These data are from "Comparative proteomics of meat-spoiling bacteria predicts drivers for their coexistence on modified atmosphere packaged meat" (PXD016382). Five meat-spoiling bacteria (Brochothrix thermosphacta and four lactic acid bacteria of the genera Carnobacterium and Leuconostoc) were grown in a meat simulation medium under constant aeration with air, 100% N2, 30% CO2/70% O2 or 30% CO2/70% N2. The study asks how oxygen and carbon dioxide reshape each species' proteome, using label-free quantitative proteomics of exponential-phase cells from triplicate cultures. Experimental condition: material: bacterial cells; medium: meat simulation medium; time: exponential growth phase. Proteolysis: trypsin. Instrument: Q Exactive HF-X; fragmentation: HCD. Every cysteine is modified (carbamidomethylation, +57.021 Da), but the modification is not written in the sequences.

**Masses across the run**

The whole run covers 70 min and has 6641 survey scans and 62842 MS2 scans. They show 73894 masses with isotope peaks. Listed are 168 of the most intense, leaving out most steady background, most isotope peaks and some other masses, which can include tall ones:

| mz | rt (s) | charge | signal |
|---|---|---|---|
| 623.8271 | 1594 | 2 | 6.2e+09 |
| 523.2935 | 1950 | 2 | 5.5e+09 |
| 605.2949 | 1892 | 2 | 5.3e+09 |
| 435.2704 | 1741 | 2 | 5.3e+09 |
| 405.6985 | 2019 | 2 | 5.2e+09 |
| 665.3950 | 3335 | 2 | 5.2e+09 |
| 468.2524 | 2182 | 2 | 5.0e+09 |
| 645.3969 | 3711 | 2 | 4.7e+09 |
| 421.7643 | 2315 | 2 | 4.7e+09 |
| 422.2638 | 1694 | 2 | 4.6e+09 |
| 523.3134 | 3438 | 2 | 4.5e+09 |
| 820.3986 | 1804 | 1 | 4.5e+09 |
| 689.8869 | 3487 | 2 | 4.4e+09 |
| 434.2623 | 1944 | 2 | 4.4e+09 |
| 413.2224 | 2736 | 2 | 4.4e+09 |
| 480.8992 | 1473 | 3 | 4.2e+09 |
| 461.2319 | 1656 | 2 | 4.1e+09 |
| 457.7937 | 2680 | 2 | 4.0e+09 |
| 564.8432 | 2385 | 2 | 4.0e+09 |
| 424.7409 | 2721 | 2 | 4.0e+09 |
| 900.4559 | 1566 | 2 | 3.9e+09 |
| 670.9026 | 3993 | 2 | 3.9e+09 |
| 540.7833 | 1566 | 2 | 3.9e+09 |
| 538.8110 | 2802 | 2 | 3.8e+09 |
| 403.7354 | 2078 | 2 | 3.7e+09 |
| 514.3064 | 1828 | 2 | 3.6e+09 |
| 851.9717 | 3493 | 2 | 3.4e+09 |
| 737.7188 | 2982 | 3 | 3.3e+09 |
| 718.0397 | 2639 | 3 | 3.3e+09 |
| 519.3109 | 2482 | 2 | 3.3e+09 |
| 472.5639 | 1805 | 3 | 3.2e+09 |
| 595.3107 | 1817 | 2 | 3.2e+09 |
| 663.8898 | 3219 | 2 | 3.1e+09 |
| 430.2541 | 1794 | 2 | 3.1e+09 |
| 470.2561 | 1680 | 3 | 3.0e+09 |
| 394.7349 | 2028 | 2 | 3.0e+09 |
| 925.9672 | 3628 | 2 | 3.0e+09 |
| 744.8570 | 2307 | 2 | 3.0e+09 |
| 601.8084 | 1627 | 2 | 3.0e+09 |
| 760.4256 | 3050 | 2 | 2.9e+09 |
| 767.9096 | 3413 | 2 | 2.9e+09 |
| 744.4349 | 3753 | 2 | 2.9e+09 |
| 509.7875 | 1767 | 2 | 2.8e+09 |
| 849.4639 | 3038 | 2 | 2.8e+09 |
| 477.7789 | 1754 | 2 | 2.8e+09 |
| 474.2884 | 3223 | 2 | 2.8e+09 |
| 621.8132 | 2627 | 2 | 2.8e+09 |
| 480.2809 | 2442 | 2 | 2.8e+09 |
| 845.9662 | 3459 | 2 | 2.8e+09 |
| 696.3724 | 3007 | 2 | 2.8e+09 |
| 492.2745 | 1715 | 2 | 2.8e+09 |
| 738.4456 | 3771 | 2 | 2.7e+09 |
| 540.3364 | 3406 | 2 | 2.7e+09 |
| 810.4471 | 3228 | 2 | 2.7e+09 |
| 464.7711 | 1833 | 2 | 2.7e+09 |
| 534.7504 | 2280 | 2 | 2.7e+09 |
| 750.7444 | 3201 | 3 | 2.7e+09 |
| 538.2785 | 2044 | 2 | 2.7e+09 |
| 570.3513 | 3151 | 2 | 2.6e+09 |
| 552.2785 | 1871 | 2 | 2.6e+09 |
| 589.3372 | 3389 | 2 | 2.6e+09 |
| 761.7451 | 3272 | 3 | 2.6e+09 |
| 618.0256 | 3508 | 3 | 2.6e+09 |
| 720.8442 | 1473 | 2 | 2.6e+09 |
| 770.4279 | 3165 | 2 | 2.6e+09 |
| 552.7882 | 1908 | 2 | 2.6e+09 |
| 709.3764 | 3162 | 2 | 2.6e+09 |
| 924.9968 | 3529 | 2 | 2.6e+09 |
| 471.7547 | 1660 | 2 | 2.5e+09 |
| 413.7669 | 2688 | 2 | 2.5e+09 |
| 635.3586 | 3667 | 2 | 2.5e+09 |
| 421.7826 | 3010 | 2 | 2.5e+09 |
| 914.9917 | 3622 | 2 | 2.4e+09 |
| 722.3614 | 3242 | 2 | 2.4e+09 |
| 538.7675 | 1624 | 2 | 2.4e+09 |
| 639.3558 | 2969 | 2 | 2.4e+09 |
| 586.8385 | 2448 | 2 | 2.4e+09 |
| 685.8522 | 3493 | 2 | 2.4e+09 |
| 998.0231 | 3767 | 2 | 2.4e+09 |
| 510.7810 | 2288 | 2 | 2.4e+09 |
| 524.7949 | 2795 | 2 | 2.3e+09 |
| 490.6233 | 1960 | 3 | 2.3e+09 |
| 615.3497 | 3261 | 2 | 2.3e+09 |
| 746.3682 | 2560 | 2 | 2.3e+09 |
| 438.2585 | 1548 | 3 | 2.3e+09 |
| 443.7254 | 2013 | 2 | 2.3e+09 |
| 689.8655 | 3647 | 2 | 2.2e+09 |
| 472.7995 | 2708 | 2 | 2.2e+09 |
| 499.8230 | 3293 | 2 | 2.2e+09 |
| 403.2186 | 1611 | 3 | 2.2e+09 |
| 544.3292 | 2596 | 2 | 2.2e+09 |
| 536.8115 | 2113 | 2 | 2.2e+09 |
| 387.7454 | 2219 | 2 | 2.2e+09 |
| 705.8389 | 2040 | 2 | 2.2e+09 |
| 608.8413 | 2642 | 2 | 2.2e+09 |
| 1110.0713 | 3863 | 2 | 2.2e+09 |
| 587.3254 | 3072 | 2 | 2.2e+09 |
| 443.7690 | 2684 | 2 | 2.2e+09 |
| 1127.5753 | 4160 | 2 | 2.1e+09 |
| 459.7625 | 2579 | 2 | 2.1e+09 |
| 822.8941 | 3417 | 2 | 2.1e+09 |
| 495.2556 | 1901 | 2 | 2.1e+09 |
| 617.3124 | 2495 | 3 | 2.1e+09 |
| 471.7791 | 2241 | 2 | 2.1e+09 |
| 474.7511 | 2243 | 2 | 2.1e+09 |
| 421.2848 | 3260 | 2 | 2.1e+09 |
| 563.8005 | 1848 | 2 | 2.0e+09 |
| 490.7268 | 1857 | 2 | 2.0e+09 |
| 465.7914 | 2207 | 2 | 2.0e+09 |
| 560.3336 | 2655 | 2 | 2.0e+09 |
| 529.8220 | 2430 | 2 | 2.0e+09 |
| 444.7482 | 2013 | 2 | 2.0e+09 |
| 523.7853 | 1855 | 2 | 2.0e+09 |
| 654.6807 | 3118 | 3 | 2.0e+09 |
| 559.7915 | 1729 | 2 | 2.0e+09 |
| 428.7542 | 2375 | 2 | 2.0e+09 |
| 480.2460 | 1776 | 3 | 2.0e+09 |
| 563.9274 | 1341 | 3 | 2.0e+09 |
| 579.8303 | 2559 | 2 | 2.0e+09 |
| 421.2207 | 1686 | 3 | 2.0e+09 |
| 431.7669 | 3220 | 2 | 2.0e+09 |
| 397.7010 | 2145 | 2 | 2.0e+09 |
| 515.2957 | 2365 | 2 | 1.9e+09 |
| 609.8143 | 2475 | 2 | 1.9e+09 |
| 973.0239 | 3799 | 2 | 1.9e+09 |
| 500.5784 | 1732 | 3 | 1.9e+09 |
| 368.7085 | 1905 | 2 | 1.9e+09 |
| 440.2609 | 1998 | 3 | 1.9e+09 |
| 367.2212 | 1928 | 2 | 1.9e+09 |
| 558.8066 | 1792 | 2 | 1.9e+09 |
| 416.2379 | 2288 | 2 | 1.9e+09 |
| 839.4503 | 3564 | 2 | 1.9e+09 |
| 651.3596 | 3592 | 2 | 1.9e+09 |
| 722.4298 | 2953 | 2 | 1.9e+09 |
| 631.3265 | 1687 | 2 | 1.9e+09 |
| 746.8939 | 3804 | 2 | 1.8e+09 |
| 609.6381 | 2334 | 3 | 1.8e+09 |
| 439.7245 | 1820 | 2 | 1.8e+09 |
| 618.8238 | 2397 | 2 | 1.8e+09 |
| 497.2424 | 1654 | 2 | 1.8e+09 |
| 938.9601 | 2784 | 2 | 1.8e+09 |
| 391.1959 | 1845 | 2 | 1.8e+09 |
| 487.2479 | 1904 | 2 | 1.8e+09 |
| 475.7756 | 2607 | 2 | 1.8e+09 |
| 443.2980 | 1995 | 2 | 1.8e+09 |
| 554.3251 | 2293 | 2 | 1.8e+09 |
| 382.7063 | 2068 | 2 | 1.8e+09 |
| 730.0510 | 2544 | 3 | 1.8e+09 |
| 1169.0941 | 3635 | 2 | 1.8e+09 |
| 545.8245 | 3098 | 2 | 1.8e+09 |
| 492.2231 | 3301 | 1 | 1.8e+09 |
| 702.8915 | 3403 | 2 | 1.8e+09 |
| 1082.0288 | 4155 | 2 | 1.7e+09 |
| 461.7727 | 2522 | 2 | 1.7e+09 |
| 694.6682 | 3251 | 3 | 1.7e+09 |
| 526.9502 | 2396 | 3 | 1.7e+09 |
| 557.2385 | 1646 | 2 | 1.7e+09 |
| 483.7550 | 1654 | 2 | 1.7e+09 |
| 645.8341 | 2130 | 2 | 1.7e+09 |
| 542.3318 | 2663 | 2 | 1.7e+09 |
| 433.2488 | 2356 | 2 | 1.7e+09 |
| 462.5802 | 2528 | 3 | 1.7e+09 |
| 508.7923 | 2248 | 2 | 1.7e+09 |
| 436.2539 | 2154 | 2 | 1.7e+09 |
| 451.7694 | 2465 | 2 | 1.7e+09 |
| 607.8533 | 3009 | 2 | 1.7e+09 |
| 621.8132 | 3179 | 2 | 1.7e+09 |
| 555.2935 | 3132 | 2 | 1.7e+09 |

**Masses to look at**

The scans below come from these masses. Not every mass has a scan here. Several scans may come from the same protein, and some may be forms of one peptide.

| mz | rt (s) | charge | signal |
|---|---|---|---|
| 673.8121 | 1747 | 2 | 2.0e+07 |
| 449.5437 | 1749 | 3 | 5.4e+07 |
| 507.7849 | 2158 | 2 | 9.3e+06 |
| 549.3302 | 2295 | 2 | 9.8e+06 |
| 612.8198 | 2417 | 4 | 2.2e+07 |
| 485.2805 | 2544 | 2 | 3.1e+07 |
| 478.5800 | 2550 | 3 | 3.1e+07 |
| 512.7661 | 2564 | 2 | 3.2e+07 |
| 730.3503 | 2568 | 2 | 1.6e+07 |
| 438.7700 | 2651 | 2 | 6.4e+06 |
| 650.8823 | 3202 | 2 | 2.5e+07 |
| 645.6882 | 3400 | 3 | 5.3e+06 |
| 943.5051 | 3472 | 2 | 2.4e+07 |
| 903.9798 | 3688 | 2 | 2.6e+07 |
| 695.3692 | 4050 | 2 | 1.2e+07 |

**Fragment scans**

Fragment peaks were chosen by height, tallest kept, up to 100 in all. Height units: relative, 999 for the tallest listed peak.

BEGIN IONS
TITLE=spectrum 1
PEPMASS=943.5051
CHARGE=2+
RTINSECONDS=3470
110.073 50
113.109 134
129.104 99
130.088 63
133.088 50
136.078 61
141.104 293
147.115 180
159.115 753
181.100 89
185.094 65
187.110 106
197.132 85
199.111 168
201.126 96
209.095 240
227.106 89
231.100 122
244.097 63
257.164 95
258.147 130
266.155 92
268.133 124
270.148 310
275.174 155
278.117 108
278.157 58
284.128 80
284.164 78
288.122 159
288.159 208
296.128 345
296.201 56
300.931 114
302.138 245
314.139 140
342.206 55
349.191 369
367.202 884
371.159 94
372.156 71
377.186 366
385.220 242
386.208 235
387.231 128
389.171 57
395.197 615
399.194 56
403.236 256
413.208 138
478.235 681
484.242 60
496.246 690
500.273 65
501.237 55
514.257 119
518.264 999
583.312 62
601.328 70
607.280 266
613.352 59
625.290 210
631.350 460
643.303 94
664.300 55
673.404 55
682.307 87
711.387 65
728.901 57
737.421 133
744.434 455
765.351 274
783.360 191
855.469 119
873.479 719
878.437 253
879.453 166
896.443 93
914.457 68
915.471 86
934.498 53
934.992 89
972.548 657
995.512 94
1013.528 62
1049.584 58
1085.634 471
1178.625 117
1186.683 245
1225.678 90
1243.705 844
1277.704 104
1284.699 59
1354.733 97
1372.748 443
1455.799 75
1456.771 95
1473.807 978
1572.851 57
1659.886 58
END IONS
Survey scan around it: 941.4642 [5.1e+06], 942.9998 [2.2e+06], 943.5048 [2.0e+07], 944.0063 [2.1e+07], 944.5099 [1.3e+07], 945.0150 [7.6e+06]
Marked peaks:
  518.264 y4
  1473.807 y13
  1243.705 y11
  159.115 int. SV-CO
  873.479 y7
  496.246 b5-H2O
  972.548 y8
  395.197 b4-H2O
  1085.634 y9
  631.350 y5
  744.434 y6
  1372.748 y12
  296.128 b3-H2O
  270.148 int. SVT-H2O
  403.236 y3
  1186.683 y10
  209.095 b2-H2O
  386.208 y3-NH3
  625.290 b6-H2O
  288.159 int. SVT
  783.360 b8-H2O
  147.115 y1
  199.111 a2
  288.122 int. TEG
  275.174 y2
  314.139 b3
  413.208 b4
  258.147 y2-NH3
  231.100 int. TE
  855.469 y7-H2O
  514.257 b5
  187.110 int. SV
  129.104 y1-H2O
  1354.733 y12-H2O
  201.126 int. VT
  257.164 y2-H2O
  1456.771 y13-NH3
  643.303 b6
  995.512 b10-H2O
  896.443 b9-H2O
  266.155 int. PSV-H2O
  934.992 precursor-NH3^2+
  227.106 b2
  682.307 b7-H2O
  284.164 int. PSV
  1455.799 y13-H2O
  372.156 int. DQQ
  914.457 b9
  185.094 int. PS
  130.088 y1-NH3
  244.097 int. DQ
  1013.528 b10
  613.352 y11-H2O^2+
  389.171 int. TEGT
  342.206 int. LVE
  501.237 y4-NH3
  934.498 precursor-H2O^2+
Best candidate: EPSVTEGTLVELIDQQK [almost certain, 99%]
Protein: Class I SAM-dependent rRNA methyltransferase (RAK27_01130, A0AAW9JY28)

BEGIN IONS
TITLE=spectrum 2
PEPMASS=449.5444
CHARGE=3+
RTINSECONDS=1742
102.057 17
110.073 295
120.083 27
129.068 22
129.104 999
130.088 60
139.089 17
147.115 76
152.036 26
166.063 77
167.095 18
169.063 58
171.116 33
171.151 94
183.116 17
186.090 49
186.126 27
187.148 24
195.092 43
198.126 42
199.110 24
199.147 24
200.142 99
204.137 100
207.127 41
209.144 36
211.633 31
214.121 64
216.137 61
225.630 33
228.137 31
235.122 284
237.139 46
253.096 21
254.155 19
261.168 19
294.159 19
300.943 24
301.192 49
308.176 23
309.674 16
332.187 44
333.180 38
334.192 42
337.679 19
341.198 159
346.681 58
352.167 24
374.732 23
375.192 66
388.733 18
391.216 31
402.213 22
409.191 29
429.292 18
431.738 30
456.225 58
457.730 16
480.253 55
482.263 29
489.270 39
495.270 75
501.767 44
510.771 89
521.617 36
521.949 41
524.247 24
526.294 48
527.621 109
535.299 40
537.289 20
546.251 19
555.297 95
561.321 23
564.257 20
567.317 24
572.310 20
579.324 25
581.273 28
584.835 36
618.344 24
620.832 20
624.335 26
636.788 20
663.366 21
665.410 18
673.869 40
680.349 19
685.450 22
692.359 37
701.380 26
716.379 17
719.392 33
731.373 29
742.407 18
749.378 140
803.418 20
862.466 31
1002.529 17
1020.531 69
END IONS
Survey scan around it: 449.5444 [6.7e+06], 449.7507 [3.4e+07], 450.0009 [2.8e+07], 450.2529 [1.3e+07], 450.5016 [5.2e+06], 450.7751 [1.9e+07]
Marked peaks:
  129.104 y1-H2O
  110.073 Imm-H
  147.115 y1
  130.088 y1-NH3
  169.063 b2-NH3
  480.253 y4
  186.090 b2
  333.180 y3
  581.273 y10^2+
  120.083 Imm-F
  579.324 y5
  524.247 y9^2+
  402.213 y7^2+
  636.788 y11-NH3^2+
  803.418 y7
  167.095 y3^2+
  716.379 y6
  102.057 Imm-E
  457.730 y8-H2O^2+
Best candidate: GQNDESHVFGEK [almost certain, 98%]
Protein: Class I SAM-dependent rRNA methyltransferase (RAK27_01130, A0AAW9JY28)

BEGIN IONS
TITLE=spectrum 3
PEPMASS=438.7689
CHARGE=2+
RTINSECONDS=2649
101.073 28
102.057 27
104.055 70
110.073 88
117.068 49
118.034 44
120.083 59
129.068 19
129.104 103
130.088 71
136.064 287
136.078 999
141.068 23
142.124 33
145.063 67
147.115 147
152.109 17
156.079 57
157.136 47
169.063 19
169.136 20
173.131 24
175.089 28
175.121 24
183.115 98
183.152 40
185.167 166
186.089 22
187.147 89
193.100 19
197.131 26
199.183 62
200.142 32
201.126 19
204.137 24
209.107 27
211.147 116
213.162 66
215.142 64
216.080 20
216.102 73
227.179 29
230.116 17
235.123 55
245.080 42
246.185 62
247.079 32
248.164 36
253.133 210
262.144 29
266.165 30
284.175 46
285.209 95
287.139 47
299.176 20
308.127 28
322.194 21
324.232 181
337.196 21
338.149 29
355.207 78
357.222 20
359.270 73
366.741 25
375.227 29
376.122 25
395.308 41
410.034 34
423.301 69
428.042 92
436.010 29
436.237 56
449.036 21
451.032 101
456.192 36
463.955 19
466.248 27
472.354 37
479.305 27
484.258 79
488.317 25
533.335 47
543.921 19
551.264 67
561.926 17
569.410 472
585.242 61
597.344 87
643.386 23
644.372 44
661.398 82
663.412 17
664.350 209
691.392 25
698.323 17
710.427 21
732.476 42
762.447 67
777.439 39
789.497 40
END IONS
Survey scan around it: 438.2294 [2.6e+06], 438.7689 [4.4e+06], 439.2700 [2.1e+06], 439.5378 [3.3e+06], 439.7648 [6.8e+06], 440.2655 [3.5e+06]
Marked peaks:
  136.078 Imm-Y
  569.410 y5
  324.232 int. PLL
  147.115 y1
  129.104 y1-H2O
  285.209 y5^2+
  359.270 y3
  130.088 y1-NH3
  423.301 int. PLLV
  145.063 b2
  246.185 y2
  117.068 a2
  732.476 y6
  789.497 y7
  472.354 y4
  308.127 b3
  366.741 y6^2+
Best candidate: SGYPLLVK [almost certain, 99%]
Protein: Class I SAM-dependent rRNA methyltransferase (RAK27_01130, A0AAW9JY28)

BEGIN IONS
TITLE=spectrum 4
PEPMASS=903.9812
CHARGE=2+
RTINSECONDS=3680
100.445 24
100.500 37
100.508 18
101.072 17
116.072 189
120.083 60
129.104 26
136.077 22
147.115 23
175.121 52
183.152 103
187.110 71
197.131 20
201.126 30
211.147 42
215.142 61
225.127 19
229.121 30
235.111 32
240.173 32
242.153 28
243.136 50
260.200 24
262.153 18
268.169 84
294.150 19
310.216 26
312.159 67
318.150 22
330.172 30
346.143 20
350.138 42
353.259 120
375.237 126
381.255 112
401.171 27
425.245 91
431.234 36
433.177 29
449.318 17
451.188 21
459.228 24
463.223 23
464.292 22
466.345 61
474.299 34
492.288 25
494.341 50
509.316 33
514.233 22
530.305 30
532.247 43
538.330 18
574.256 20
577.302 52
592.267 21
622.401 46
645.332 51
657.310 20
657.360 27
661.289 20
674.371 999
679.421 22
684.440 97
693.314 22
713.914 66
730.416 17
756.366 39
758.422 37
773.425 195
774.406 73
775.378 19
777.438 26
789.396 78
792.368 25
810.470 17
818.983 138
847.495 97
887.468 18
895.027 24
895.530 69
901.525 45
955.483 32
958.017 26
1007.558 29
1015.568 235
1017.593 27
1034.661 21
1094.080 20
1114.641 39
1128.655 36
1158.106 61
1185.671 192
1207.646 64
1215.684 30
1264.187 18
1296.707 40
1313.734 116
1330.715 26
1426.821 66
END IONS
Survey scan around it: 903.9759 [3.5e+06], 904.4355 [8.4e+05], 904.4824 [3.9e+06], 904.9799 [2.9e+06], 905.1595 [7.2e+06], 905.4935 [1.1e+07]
Marked peaks:
  674.371 y6
  1015.568 y9
  789.396 y7
  774.406 y14-NH3^2+
  312.159 b3-H2O
  215.142 a2
  120.083 Imm-F
  175.121 y1
  243.136 b2
  350.138 int. SFD
  1114.641 y10
  330.172 b3
  1215.684 y11
  1330.715 y12
  459.228 b4-H2O
  463.223 int. LSFD
  693.314 b6
  592.267 b5
  451.188 int. SFDT
  574.256 b5-H2O
  225.127 b2-H2O
  887.468 b8-H2O
Best candidate: ELSFDTVIIDPPSFAR [almost certain, 99%]
Protein: Class I SAM-dependent rRNA methyltransferase (RAK27_01130, A0AAW9JY28)

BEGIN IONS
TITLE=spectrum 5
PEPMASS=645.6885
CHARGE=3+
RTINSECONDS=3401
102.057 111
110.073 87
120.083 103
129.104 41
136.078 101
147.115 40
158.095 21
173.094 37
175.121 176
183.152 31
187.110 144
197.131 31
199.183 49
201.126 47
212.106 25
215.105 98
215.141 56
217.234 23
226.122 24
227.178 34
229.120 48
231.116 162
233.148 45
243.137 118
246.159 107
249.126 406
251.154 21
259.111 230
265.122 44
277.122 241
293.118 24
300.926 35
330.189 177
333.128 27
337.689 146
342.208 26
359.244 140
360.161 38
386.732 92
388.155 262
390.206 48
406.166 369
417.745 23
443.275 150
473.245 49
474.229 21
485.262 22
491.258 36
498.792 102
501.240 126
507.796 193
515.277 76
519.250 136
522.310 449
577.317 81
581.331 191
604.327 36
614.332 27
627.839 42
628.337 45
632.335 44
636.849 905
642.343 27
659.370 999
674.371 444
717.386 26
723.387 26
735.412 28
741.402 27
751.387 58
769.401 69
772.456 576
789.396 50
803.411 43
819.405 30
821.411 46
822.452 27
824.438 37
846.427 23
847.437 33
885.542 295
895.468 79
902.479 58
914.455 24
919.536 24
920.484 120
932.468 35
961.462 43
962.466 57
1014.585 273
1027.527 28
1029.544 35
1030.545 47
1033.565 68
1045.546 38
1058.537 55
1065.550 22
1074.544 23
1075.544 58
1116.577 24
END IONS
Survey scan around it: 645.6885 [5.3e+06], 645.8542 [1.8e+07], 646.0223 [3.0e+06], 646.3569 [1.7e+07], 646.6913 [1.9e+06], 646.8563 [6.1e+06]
Relative to scan 4, this peptide measures about 128.10 Da heavier. The peaks in common include scan 4's y1, y6 and y7. Shifted by that mass: that scan's b6 to 821.411 (b7 here).
Marked peaks:
  674.371 y6
  175.121 y1
  337.689 y6^2+
  920.484 b8
  102.057 Imm-E
  246.159 y2
  120.083 Imm-F
  577.317 y5
  895.468 y16-NH3^2+
  1033.565 b9
  902.479 y8
  789.396 y7
  821.411 b7
  803.411 b7-H2O
  158.095 y1-NH3
Best candidate: KELSFDTVIIDPPSFAR [highly likely, 90%]
Protein: Class I SAM-dependent rRNA methyltransferase (RAK27_01130, A0AAW9JY28)
Probable co-eluting peptide: EFELLHYLAR (2+), giving b2 277.122, y3 359.244, b3 406.166, b4 519.250, y4 522.310, b5 632.335, y5 659.370, b6 769.401, y6 772.456, y7 885.542, b7 932.468, y8 1014.585, b8 1045.546

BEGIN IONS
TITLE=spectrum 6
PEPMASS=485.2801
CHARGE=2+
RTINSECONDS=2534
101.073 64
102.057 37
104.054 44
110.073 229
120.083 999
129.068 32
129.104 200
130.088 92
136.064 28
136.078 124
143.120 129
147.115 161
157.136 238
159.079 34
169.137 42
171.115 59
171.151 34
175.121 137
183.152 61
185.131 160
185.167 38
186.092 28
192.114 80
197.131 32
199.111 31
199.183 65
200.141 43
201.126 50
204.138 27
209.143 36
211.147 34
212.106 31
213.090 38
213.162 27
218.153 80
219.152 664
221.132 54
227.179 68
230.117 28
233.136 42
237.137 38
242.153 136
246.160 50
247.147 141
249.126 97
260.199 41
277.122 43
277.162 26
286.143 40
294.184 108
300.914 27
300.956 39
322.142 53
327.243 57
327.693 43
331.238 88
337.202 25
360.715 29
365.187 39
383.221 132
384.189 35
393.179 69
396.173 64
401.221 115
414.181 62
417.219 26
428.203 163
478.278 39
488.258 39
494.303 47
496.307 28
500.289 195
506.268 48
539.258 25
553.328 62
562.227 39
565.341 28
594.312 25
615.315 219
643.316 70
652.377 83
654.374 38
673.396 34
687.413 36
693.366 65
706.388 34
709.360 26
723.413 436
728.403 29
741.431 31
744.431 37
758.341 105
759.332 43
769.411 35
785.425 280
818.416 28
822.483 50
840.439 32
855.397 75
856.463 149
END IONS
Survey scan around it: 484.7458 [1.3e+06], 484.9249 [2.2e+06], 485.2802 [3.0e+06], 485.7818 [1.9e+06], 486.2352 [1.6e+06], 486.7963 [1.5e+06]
Marked peaks:
  120.083 Imm-F
  219.152 a2
  723.413 y7
  129.104 y1-H2O
  147.115 y1
  247.147 b2
  136.078 Imm-Y
  130.088 y1-NH3
  331.238 y3
  652.377 y6
  218.153 y2
  393.179 int. ASAY
  322.142 int. SAY
  201.126 y2-NH3
  822.483 y8
  494.303 y4
  200.141 y2-H2O
  706.388 y7-NH3
  212.106 int. ASA-H2O
  230.117 int. ASA
  565.341 y5
Best candidate: FVASAYLAK [almost certain, 99%]
Protein: Class I SAM-dependent rRNA methyltransferase (RAK27_01130, A0AAW9JY28)

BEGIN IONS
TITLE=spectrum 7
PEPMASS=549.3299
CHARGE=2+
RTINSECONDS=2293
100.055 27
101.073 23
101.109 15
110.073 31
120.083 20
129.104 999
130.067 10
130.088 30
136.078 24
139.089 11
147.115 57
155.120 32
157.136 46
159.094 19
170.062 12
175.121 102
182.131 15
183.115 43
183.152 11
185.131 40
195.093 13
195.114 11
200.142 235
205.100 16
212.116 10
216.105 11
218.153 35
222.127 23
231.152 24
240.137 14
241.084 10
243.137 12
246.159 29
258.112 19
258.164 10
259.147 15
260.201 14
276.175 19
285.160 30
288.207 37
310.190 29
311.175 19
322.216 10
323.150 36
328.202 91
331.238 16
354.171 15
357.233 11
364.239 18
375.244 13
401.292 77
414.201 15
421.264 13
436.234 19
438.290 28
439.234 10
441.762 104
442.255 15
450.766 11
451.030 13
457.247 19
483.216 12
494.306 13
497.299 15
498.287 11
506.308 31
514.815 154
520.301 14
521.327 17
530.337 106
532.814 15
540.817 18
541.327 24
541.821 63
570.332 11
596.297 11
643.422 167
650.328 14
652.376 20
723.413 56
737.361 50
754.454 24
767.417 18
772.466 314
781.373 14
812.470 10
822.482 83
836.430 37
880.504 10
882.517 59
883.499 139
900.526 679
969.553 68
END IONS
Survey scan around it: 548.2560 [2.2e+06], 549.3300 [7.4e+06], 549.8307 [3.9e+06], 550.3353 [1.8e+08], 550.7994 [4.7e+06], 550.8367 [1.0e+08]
Against scan 6, this peptide measures about 128.10 Da heavier. The peaks in common include that scan's y1, y2, y3, y4, y6, y7 and y8. Moved by the same mass: scan 6's b2 to 375.244 (b3 here).
Marked peaks:
  129.104 y1-H2O
  200.142 y2-H2O
  822.482 y8
  969.553 y9
  147.115 y1
  723.413 y7
  218.153 y2
  130.088 y1-NH3
  136.078 Imm-Y
  120.083 Imm-F
  652.376 y6
  276.175 b2
  540.817 precursor-NH3^2+
  767.417 b7
  331.238 y3
  101.109 a1
  259.147 b2-NH3
  375.244 b3
  494.306 y4
  357.233 b3-H2O
  880.504 b8
  258.164 b2-H2O
Best candidate: KFVASAYLAK [highly likely, 90%]
Protein: Class I SAM-dependent rRNA methyltransferase (RAK27_01130, A0AAW9JY28)

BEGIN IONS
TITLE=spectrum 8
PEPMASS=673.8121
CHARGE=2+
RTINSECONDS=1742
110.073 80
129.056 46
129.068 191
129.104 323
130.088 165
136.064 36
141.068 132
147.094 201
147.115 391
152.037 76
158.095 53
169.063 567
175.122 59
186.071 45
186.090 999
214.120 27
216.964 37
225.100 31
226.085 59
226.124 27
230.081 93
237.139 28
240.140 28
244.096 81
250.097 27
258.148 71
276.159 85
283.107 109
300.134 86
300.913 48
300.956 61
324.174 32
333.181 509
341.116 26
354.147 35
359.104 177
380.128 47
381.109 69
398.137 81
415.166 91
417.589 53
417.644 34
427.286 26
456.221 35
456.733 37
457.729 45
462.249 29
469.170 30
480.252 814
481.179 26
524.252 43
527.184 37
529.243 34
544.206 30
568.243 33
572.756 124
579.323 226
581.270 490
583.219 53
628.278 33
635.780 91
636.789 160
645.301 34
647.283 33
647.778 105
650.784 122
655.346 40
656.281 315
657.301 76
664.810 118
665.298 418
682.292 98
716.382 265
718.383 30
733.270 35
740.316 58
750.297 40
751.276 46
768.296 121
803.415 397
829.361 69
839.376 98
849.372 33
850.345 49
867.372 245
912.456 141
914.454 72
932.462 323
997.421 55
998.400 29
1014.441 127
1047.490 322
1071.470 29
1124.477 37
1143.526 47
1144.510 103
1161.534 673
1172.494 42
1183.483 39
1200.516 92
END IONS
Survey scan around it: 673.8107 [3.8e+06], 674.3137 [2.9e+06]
Same neutral mass as scan 2, in a different charge state and at about the same time. Recurring here: that scan's y1, y3, y4, y5, y6, y7, y9^2+ and y10^2+.
Marked peaks:
  186.090 b2
  480.252 y4
  1161.534 y10
  169.063 b2-NH3
  333.181 y3
  581.270 y10^2+
  665.298 precursor-NH3^2+
  803.415 y7
  147.115 y1
  129.104 y1-H2O
  932.462 y8
  1047.490 y9
  716.382 y6
  867.372 b8
  579.323 y5
  130.088 y1-NH3
  636.789 y11-NH3^2+
  1014.441 b9
  572.756 y10-NH3^2+
  768.296 b7
  664.810 precursor-H2O^2+
  283.107 b3-NH3
  1144.510 y10-NH3
  839.376 a8
  230.081 int. ND
  1200.516 b11
  415.166 b4
  300.134 b3
  276.159 y2
  398.137 b4-NH3
  110.073 Imm-H
  914.454 y8-H2O
  258.148 y2-H2O
  997.421 b9-NH3
  158.095 a2
  850.345 b8-NH3
  1143.526 y10-H2O
  751.276 b7-NH3
  457.729 y8-H2O^2+
  524.252 y9^2+
  750.297 b7-H2O
  1183.483 b11-NH3
  527.184 b5-NH3
  354.147 int. ESH
  645.301 y11^2+
  225.100 int. SH
  544.206 b5
  1071.470 b10
  237.139 int. HV
Best candidate: GQNDESHVFGEK [almost certain, 99%]
Protein: Class I SAM-dependent rRNA methyltransferase (RAK27_01130, A0AAW9JY28)

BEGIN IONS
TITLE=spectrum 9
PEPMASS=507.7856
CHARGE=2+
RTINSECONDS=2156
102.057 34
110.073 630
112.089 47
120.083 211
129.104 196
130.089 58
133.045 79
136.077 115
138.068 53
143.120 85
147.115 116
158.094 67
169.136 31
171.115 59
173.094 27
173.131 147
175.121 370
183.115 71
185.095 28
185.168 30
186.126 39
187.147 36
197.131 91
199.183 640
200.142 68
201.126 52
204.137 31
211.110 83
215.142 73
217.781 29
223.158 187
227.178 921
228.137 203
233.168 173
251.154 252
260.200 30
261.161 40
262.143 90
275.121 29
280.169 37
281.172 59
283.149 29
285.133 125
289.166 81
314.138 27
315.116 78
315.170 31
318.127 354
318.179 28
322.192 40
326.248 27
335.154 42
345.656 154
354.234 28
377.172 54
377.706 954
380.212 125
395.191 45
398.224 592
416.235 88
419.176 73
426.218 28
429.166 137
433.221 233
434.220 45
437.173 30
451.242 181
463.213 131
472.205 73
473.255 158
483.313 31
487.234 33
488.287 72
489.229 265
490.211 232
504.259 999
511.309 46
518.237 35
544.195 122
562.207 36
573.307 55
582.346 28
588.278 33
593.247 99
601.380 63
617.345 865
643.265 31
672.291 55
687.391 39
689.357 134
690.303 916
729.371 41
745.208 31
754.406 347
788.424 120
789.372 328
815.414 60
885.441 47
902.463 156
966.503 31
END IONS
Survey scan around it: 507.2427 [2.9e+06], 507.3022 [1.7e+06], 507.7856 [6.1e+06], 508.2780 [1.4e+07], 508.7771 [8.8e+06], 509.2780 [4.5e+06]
Marked peaks:
  504.259 y5
  377.706 y7^2+
  617.345 y6
  110.073 Imm-H
  398.224 b3
  175.121 y1
  754.406 y7
  433.221 y4
  120.083 Imm-F
  451.242 y8^2+
  233.168 a2
  380.212 b3-H2O
  289.166 y2
  158.094 y1-NH3
  112.089 Imm-R-NH3
  511.309 b4
  261.161 b2
  322.192 int. HLA
  487.234 y5-NH3
  483.313 a4
  582.346 b5
Best candidate: LFHLAGSNR [almost certain, 99%]
Protein: Class I SAM-dependent rRNA methyltransferase (RAK27_01130, A0AAW9JY28)

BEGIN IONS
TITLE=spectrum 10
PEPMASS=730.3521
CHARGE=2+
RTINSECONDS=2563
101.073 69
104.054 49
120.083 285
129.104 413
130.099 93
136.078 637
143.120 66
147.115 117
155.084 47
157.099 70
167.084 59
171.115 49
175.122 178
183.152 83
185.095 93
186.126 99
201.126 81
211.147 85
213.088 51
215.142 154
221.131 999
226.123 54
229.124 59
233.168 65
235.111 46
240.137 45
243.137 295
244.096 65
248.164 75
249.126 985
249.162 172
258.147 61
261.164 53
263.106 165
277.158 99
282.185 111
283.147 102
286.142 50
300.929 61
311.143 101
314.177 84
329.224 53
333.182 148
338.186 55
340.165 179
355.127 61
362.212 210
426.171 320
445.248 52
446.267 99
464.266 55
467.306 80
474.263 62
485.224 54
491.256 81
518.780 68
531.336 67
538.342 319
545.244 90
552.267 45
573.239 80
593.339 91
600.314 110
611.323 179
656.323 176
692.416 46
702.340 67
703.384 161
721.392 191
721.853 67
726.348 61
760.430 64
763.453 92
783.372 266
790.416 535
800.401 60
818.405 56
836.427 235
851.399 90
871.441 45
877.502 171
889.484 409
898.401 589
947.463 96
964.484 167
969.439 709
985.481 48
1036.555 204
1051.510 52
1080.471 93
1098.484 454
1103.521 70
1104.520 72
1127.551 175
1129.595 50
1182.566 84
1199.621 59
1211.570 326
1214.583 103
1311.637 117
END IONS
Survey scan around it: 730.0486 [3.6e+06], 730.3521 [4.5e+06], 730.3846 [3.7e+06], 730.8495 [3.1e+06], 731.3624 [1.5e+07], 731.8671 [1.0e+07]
Marked peaks:
  221.131 a2
  249.126 b2
  969.439 y9
  136.078 Imm-Y
  898.401 y8
  1098.484 y10
  1211.570 y11
  243.137 int. LE
  120.083 Imm-F
  783.372 y7
  362.212 b3
  611.323 y5
  175.122 y1
  215.142 int. LE-CO
  1080.471 y10-H2O
  314.177 int. LEA
  491.256 b4
  244.096 int. AN[+0.9840]G
  233.168 int. FL-CO
  726.348 y6
  338.186 y2
  485.224 y9^2+
  261.164 int. FL
  235.111 int. AY
Best candidate: TFLEAN[+0.9840]GDTTAYR [almost certain, 99%]
Protein: Class I SAM-dependent rRNA methyltransferase (RAK27_01130, A0AAW9JY28)

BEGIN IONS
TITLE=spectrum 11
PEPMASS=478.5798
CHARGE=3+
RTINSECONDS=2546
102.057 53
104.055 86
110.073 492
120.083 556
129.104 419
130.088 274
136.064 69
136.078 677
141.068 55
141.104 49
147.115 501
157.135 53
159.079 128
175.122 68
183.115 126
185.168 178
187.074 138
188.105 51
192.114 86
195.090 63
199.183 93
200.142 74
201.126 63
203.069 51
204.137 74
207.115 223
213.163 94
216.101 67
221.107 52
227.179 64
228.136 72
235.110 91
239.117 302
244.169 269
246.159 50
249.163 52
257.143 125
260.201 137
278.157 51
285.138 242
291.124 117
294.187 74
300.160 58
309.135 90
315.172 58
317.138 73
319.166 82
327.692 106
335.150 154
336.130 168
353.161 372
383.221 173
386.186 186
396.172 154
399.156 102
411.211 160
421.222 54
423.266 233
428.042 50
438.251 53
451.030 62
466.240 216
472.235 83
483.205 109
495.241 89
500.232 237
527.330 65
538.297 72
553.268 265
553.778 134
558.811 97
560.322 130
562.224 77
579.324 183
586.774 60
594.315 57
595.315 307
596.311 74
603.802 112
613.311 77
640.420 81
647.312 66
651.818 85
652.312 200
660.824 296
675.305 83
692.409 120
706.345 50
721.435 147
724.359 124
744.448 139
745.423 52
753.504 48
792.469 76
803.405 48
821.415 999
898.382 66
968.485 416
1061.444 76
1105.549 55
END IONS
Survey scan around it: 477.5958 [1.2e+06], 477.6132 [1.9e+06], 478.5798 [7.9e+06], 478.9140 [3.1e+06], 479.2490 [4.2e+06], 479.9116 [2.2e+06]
Marked peaks:
  821.415 y7
  136.078 Imm-Y
  120.083 Imm-F
  147.115 y1
  110.073 Imm-H
  129.104 y1-H2O
  968.485 y8
  353.161 int. NTH
  595.315 y5
  239.117 int. TH
  660.824 y11^2+
  130.088 y1-NH3
  285.138 int. HF
  500.232 int. NTHF
  423.266 y3
  652.312 y11-NH3^2+
  386.186 int. THF
  411.211 y7^2+
  335.150 int. NTH-H2O
  187.074 int. EG
  260.201 y2
  159.079 int. EG-CO
  257.143 int. HF-CO
  724.359 y6
  603.802 y10^2+
  399.156 int. PEGD
  651.818 y11-H2O^2+
  675.305 int. PEGDYL
  562.224 int. PEGDY
  613.311 b5
  200.142 a2
  538.297 y4
  228.136 b2
  216.101 int. NT
  1105.549 y9
  102.057 Imm-E
  221.107 int. TH-H2O
  188.105 int. NT-CO
  706.345 y6-H2O
  803.405 y7-H2O
Best candidate: INTHFPEGDYLK [almost certain, 99%]
Protein: Class I SAM-dependent rRNA methyltransferase (RAK27_01130, A0AAW9JY28)

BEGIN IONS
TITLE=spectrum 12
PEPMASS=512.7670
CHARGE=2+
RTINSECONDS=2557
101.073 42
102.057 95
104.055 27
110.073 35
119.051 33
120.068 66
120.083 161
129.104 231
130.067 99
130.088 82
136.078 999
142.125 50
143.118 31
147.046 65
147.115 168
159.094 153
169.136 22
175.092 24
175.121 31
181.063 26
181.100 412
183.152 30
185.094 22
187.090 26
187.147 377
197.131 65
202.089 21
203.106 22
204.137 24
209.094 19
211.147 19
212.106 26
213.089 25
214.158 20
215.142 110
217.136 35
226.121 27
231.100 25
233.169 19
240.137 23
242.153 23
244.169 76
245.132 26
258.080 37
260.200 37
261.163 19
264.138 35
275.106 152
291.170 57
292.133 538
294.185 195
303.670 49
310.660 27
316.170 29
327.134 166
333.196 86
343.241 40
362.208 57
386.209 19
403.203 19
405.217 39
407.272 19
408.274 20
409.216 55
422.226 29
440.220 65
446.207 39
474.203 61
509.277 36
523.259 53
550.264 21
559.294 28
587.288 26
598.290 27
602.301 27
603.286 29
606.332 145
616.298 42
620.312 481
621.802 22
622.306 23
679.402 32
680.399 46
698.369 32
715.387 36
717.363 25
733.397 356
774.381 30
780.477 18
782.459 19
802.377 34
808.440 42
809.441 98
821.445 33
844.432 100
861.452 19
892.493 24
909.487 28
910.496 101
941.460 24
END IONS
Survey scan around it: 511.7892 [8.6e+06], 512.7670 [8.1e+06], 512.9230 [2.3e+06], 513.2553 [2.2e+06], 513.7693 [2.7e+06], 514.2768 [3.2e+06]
Marked peaks:
  136.078 Imm-Y
  292.133 b2
  620.312 y5
  733.397 y6
  129.104 y1-H2O
  294.185 y2
  147.115 y1
  327.134 int. PND
  120.083 Imm-F
  275.106 b2-NH3
  844.432 y7-NH3
  130.088 y1-NH3
  440.220 int. LPND
  474.203 int. PNDF
  409.216 y3
  523.259 y4
  101.073 Imm-Q
  405.217 b3
  715.387 y6-H2O
  264.138 a2
  183.152 int. LP-CO
  422.226 y7-H2O^2+
  603.286 y5-NH3
  310.660 y5^2+
  602.301 y5-H2O
  212.106 int. PN
  242.153 int. QL
  214.158 int. QL-CO
  211.147 int. LP
  861.452 y7
Best candidate: YQLPNDFK [almost certain, 99%]
Protein: Class I SAM-dependent rRNA methyltransferase (RAK27_01130, A0AAW9JY28)

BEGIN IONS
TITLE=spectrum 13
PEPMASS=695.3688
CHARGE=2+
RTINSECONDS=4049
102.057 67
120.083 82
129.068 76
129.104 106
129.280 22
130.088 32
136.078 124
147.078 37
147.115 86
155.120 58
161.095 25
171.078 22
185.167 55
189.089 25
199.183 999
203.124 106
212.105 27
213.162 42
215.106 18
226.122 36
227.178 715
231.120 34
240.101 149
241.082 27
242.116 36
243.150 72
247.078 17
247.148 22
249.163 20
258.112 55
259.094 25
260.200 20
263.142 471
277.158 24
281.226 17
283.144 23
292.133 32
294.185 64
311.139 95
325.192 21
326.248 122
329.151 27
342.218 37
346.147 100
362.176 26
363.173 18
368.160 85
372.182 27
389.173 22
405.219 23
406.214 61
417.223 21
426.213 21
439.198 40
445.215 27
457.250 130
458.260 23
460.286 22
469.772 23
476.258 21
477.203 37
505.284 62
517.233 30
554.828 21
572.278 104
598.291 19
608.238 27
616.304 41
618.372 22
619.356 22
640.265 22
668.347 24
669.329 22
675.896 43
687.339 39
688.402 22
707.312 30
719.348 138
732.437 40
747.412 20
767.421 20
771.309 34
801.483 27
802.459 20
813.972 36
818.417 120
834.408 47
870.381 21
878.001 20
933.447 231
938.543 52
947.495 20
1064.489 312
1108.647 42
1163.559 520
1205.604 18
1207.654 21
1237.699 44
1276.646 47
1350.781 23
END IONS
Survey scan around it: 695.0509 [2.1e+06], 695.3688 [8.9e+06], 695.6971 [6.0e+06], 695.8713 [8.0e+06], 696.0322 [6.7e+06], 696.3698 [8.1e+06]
Marked peaks:
  199.183 a2
  227.178 b2
  1163.559 y9
  1064.489 y8
  933.447 y7
  719.348 y5
  457.250 y3
  136.078 Imm-Y
  326.248 b3
  818.417 y6
  203.124 int. VM-CO
  129.104 y1-H2O
  572.278 y4
  346.147 int. VMD
  147.115 y1
  120.083 Imm-F
  294.185 y2
  185.167 int. IV-CO
  1276.646 y10
  213.162 int. IV
  477.203 int. DVFD
  231.120 int. VM
  130.088 y1-NH3
  445.215 int. VMDV
  362.176 int. DVF
  277.158 y2-NH3
  247.148 int. VF
  215.106 int. DV
  247.078 int. MD
Best candidate: IIVMDVFDYFK [almost certain, 99%]
Protein: Class I SAM-dependent rRNA methyltransferase (RAK27_01130, A0AAW9JY28)
Probable co-eluting peptide: EQAGAYLIEGIHLIDEAIK (3+), giving b2 258.112, y2 260.200, b3 329.151, y7 801.483, y8 938.543, y10 1108.647, y11 1237.699, y12 1350.781

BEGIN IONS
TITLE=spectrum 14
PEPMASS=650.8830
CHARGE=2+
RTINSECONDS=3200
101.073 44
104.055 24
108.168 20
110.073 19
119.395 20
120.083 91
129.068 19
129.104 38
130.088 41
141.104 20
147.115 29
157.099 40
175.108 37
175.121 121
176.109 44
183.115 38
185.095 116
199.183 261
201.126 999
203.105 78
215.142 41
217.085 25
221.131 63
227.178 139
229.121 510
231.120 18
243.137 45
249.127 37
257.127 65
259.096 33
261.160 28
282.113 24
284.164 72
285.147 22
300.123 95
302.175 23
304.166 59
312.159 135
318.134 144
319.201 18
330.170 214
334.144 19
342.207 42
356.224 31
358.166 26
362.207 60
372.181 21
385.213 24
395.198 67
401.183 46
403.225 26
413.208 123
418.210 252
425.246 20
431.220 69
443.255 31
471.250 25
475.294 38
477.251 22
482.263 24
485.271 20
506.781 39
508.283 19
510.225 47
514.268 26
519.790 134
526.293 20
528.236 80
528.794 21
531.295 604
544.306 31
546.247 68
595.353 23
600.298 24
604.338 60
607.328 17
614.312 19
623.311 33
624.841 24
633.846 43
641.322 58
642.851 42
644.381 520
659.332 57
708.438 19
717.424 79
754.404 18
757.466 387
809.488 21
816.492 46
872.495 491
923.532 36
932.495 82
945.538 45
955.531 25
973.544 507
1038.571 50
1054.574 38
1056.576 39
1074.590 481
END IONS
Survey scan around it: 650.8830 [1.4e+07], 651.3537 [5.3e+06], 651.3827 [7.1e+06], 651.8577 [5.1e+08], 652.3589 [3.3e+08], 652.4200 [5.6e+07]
Marked peaks:
  1074.590 y9
  199.183 a2
  227.178 b2
  717.424 y6
  362.207 y3
  604.338 y5
  816.492 y7
  945.538 y8
  130.088 y1-NH3
  1056.576 y9-H2O
  475.294 y4
  129.104 y1-H2O
  356.224 b3
  147.115 y1
  261.160 y2
  528.794 y9-H2O^2+
  485.271 b4
Best candidate: LLEEVIEITNK [highly likely, 90%]
Protein: Class I SAM-dependent rRNA methyltransferase (RAK27_01130, A0AAW9JY28)
Probable co-eluting peptide: DLTTDLIINER (2+), giving y1 175.121, b2 229.121, y2 304.166, b3 330.170, y3 418.210, b4 431.220, y4 531.295, b5 546.247, y5 644.381, b6 659.332, y6 757.466, y7 872.495, y8 973.544

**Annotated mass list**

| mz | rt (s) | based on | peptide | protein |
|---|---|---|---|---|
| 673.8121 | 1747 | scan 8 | GQNDESHVFGEK | Class I SAM-dependent rRNA methyltransferase (A0AAW9JY28) |
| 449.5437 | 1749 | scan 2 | GQNDESHVFGEK | Class I SAM-dependent rRNA methyltransferase (A0AAW9JY28) |
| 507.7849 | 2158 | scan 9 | LFHLAGSNR | Class I SAM-dependent rRNA methyltransferase (A0AAW9JY28) |
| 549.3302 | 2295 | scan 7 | KFVASAYLAK | Class I SAM-dependent rRNA methyltransferase (A0AAW9JY28) |
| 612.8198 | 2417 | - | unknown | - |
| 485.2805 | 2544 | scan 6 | FVASAYLAK | Class I SAM-dependent rRNA methyltransferase (A0AAW9JY28) |
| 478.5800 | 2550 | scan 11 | INTHFPEGDYLK | Class I SAM-dependent rRNA methyltransferase (A0AAW9JY28) |
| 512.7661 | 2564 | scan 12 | YQLPNDFK | Class I SAM-dependent rRNA methyltransferase (A0AAW9JY28) |
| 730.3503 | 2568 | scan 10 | TFLEAN[+0.9840]GDTTAYR | Class I SAM-dependent rRNA methyltransferase (A0AAW9JY28) |
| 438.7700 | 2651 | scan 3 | SGYPLLVK | Class I SAM-dependent rRNA methyltransferase (A0AAW9JY28) |
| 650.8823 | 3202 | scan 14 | LLEEVIEITNK | Class I SAM-dependent rRNA methyltransferase (A0AAW9JY28) |
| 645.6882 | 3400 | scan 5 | KELSFDTVIIDPPSFAR | Class I SAM-dependent rRNA methyltransferase (A0AAW9JY28) |
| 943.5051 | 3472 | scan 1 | EPSVTEGTLVELIDQQK | Class I SAM-dependent rRNA methyltransferase (A0AAW9JY28) |
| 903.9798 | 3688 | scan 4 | ELSFDTVIIDPPSFAR | Class I SAM-dependent rRNA methyltransferase (A0AAW9JY28) |
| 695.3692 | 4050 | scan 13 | IIVMDVFDYFK | Class I SAM-dependent rRNA methyltransferase (A0AAW9JY28) |

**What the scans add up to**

- Scans 1, 2, 3, 4, 5, 6, 7, 8, 9, 10, 11, 12, 13 and 14: 13 peptides of Class I SAM-dependent rRNA methyltransferase (RAK27_01130, A0AAW9JY28). These scans cover residues 16-23, 29-55, 80-101, 162-173, 271-281, 286-302, 317-327 and 366-385 of its 392 residues.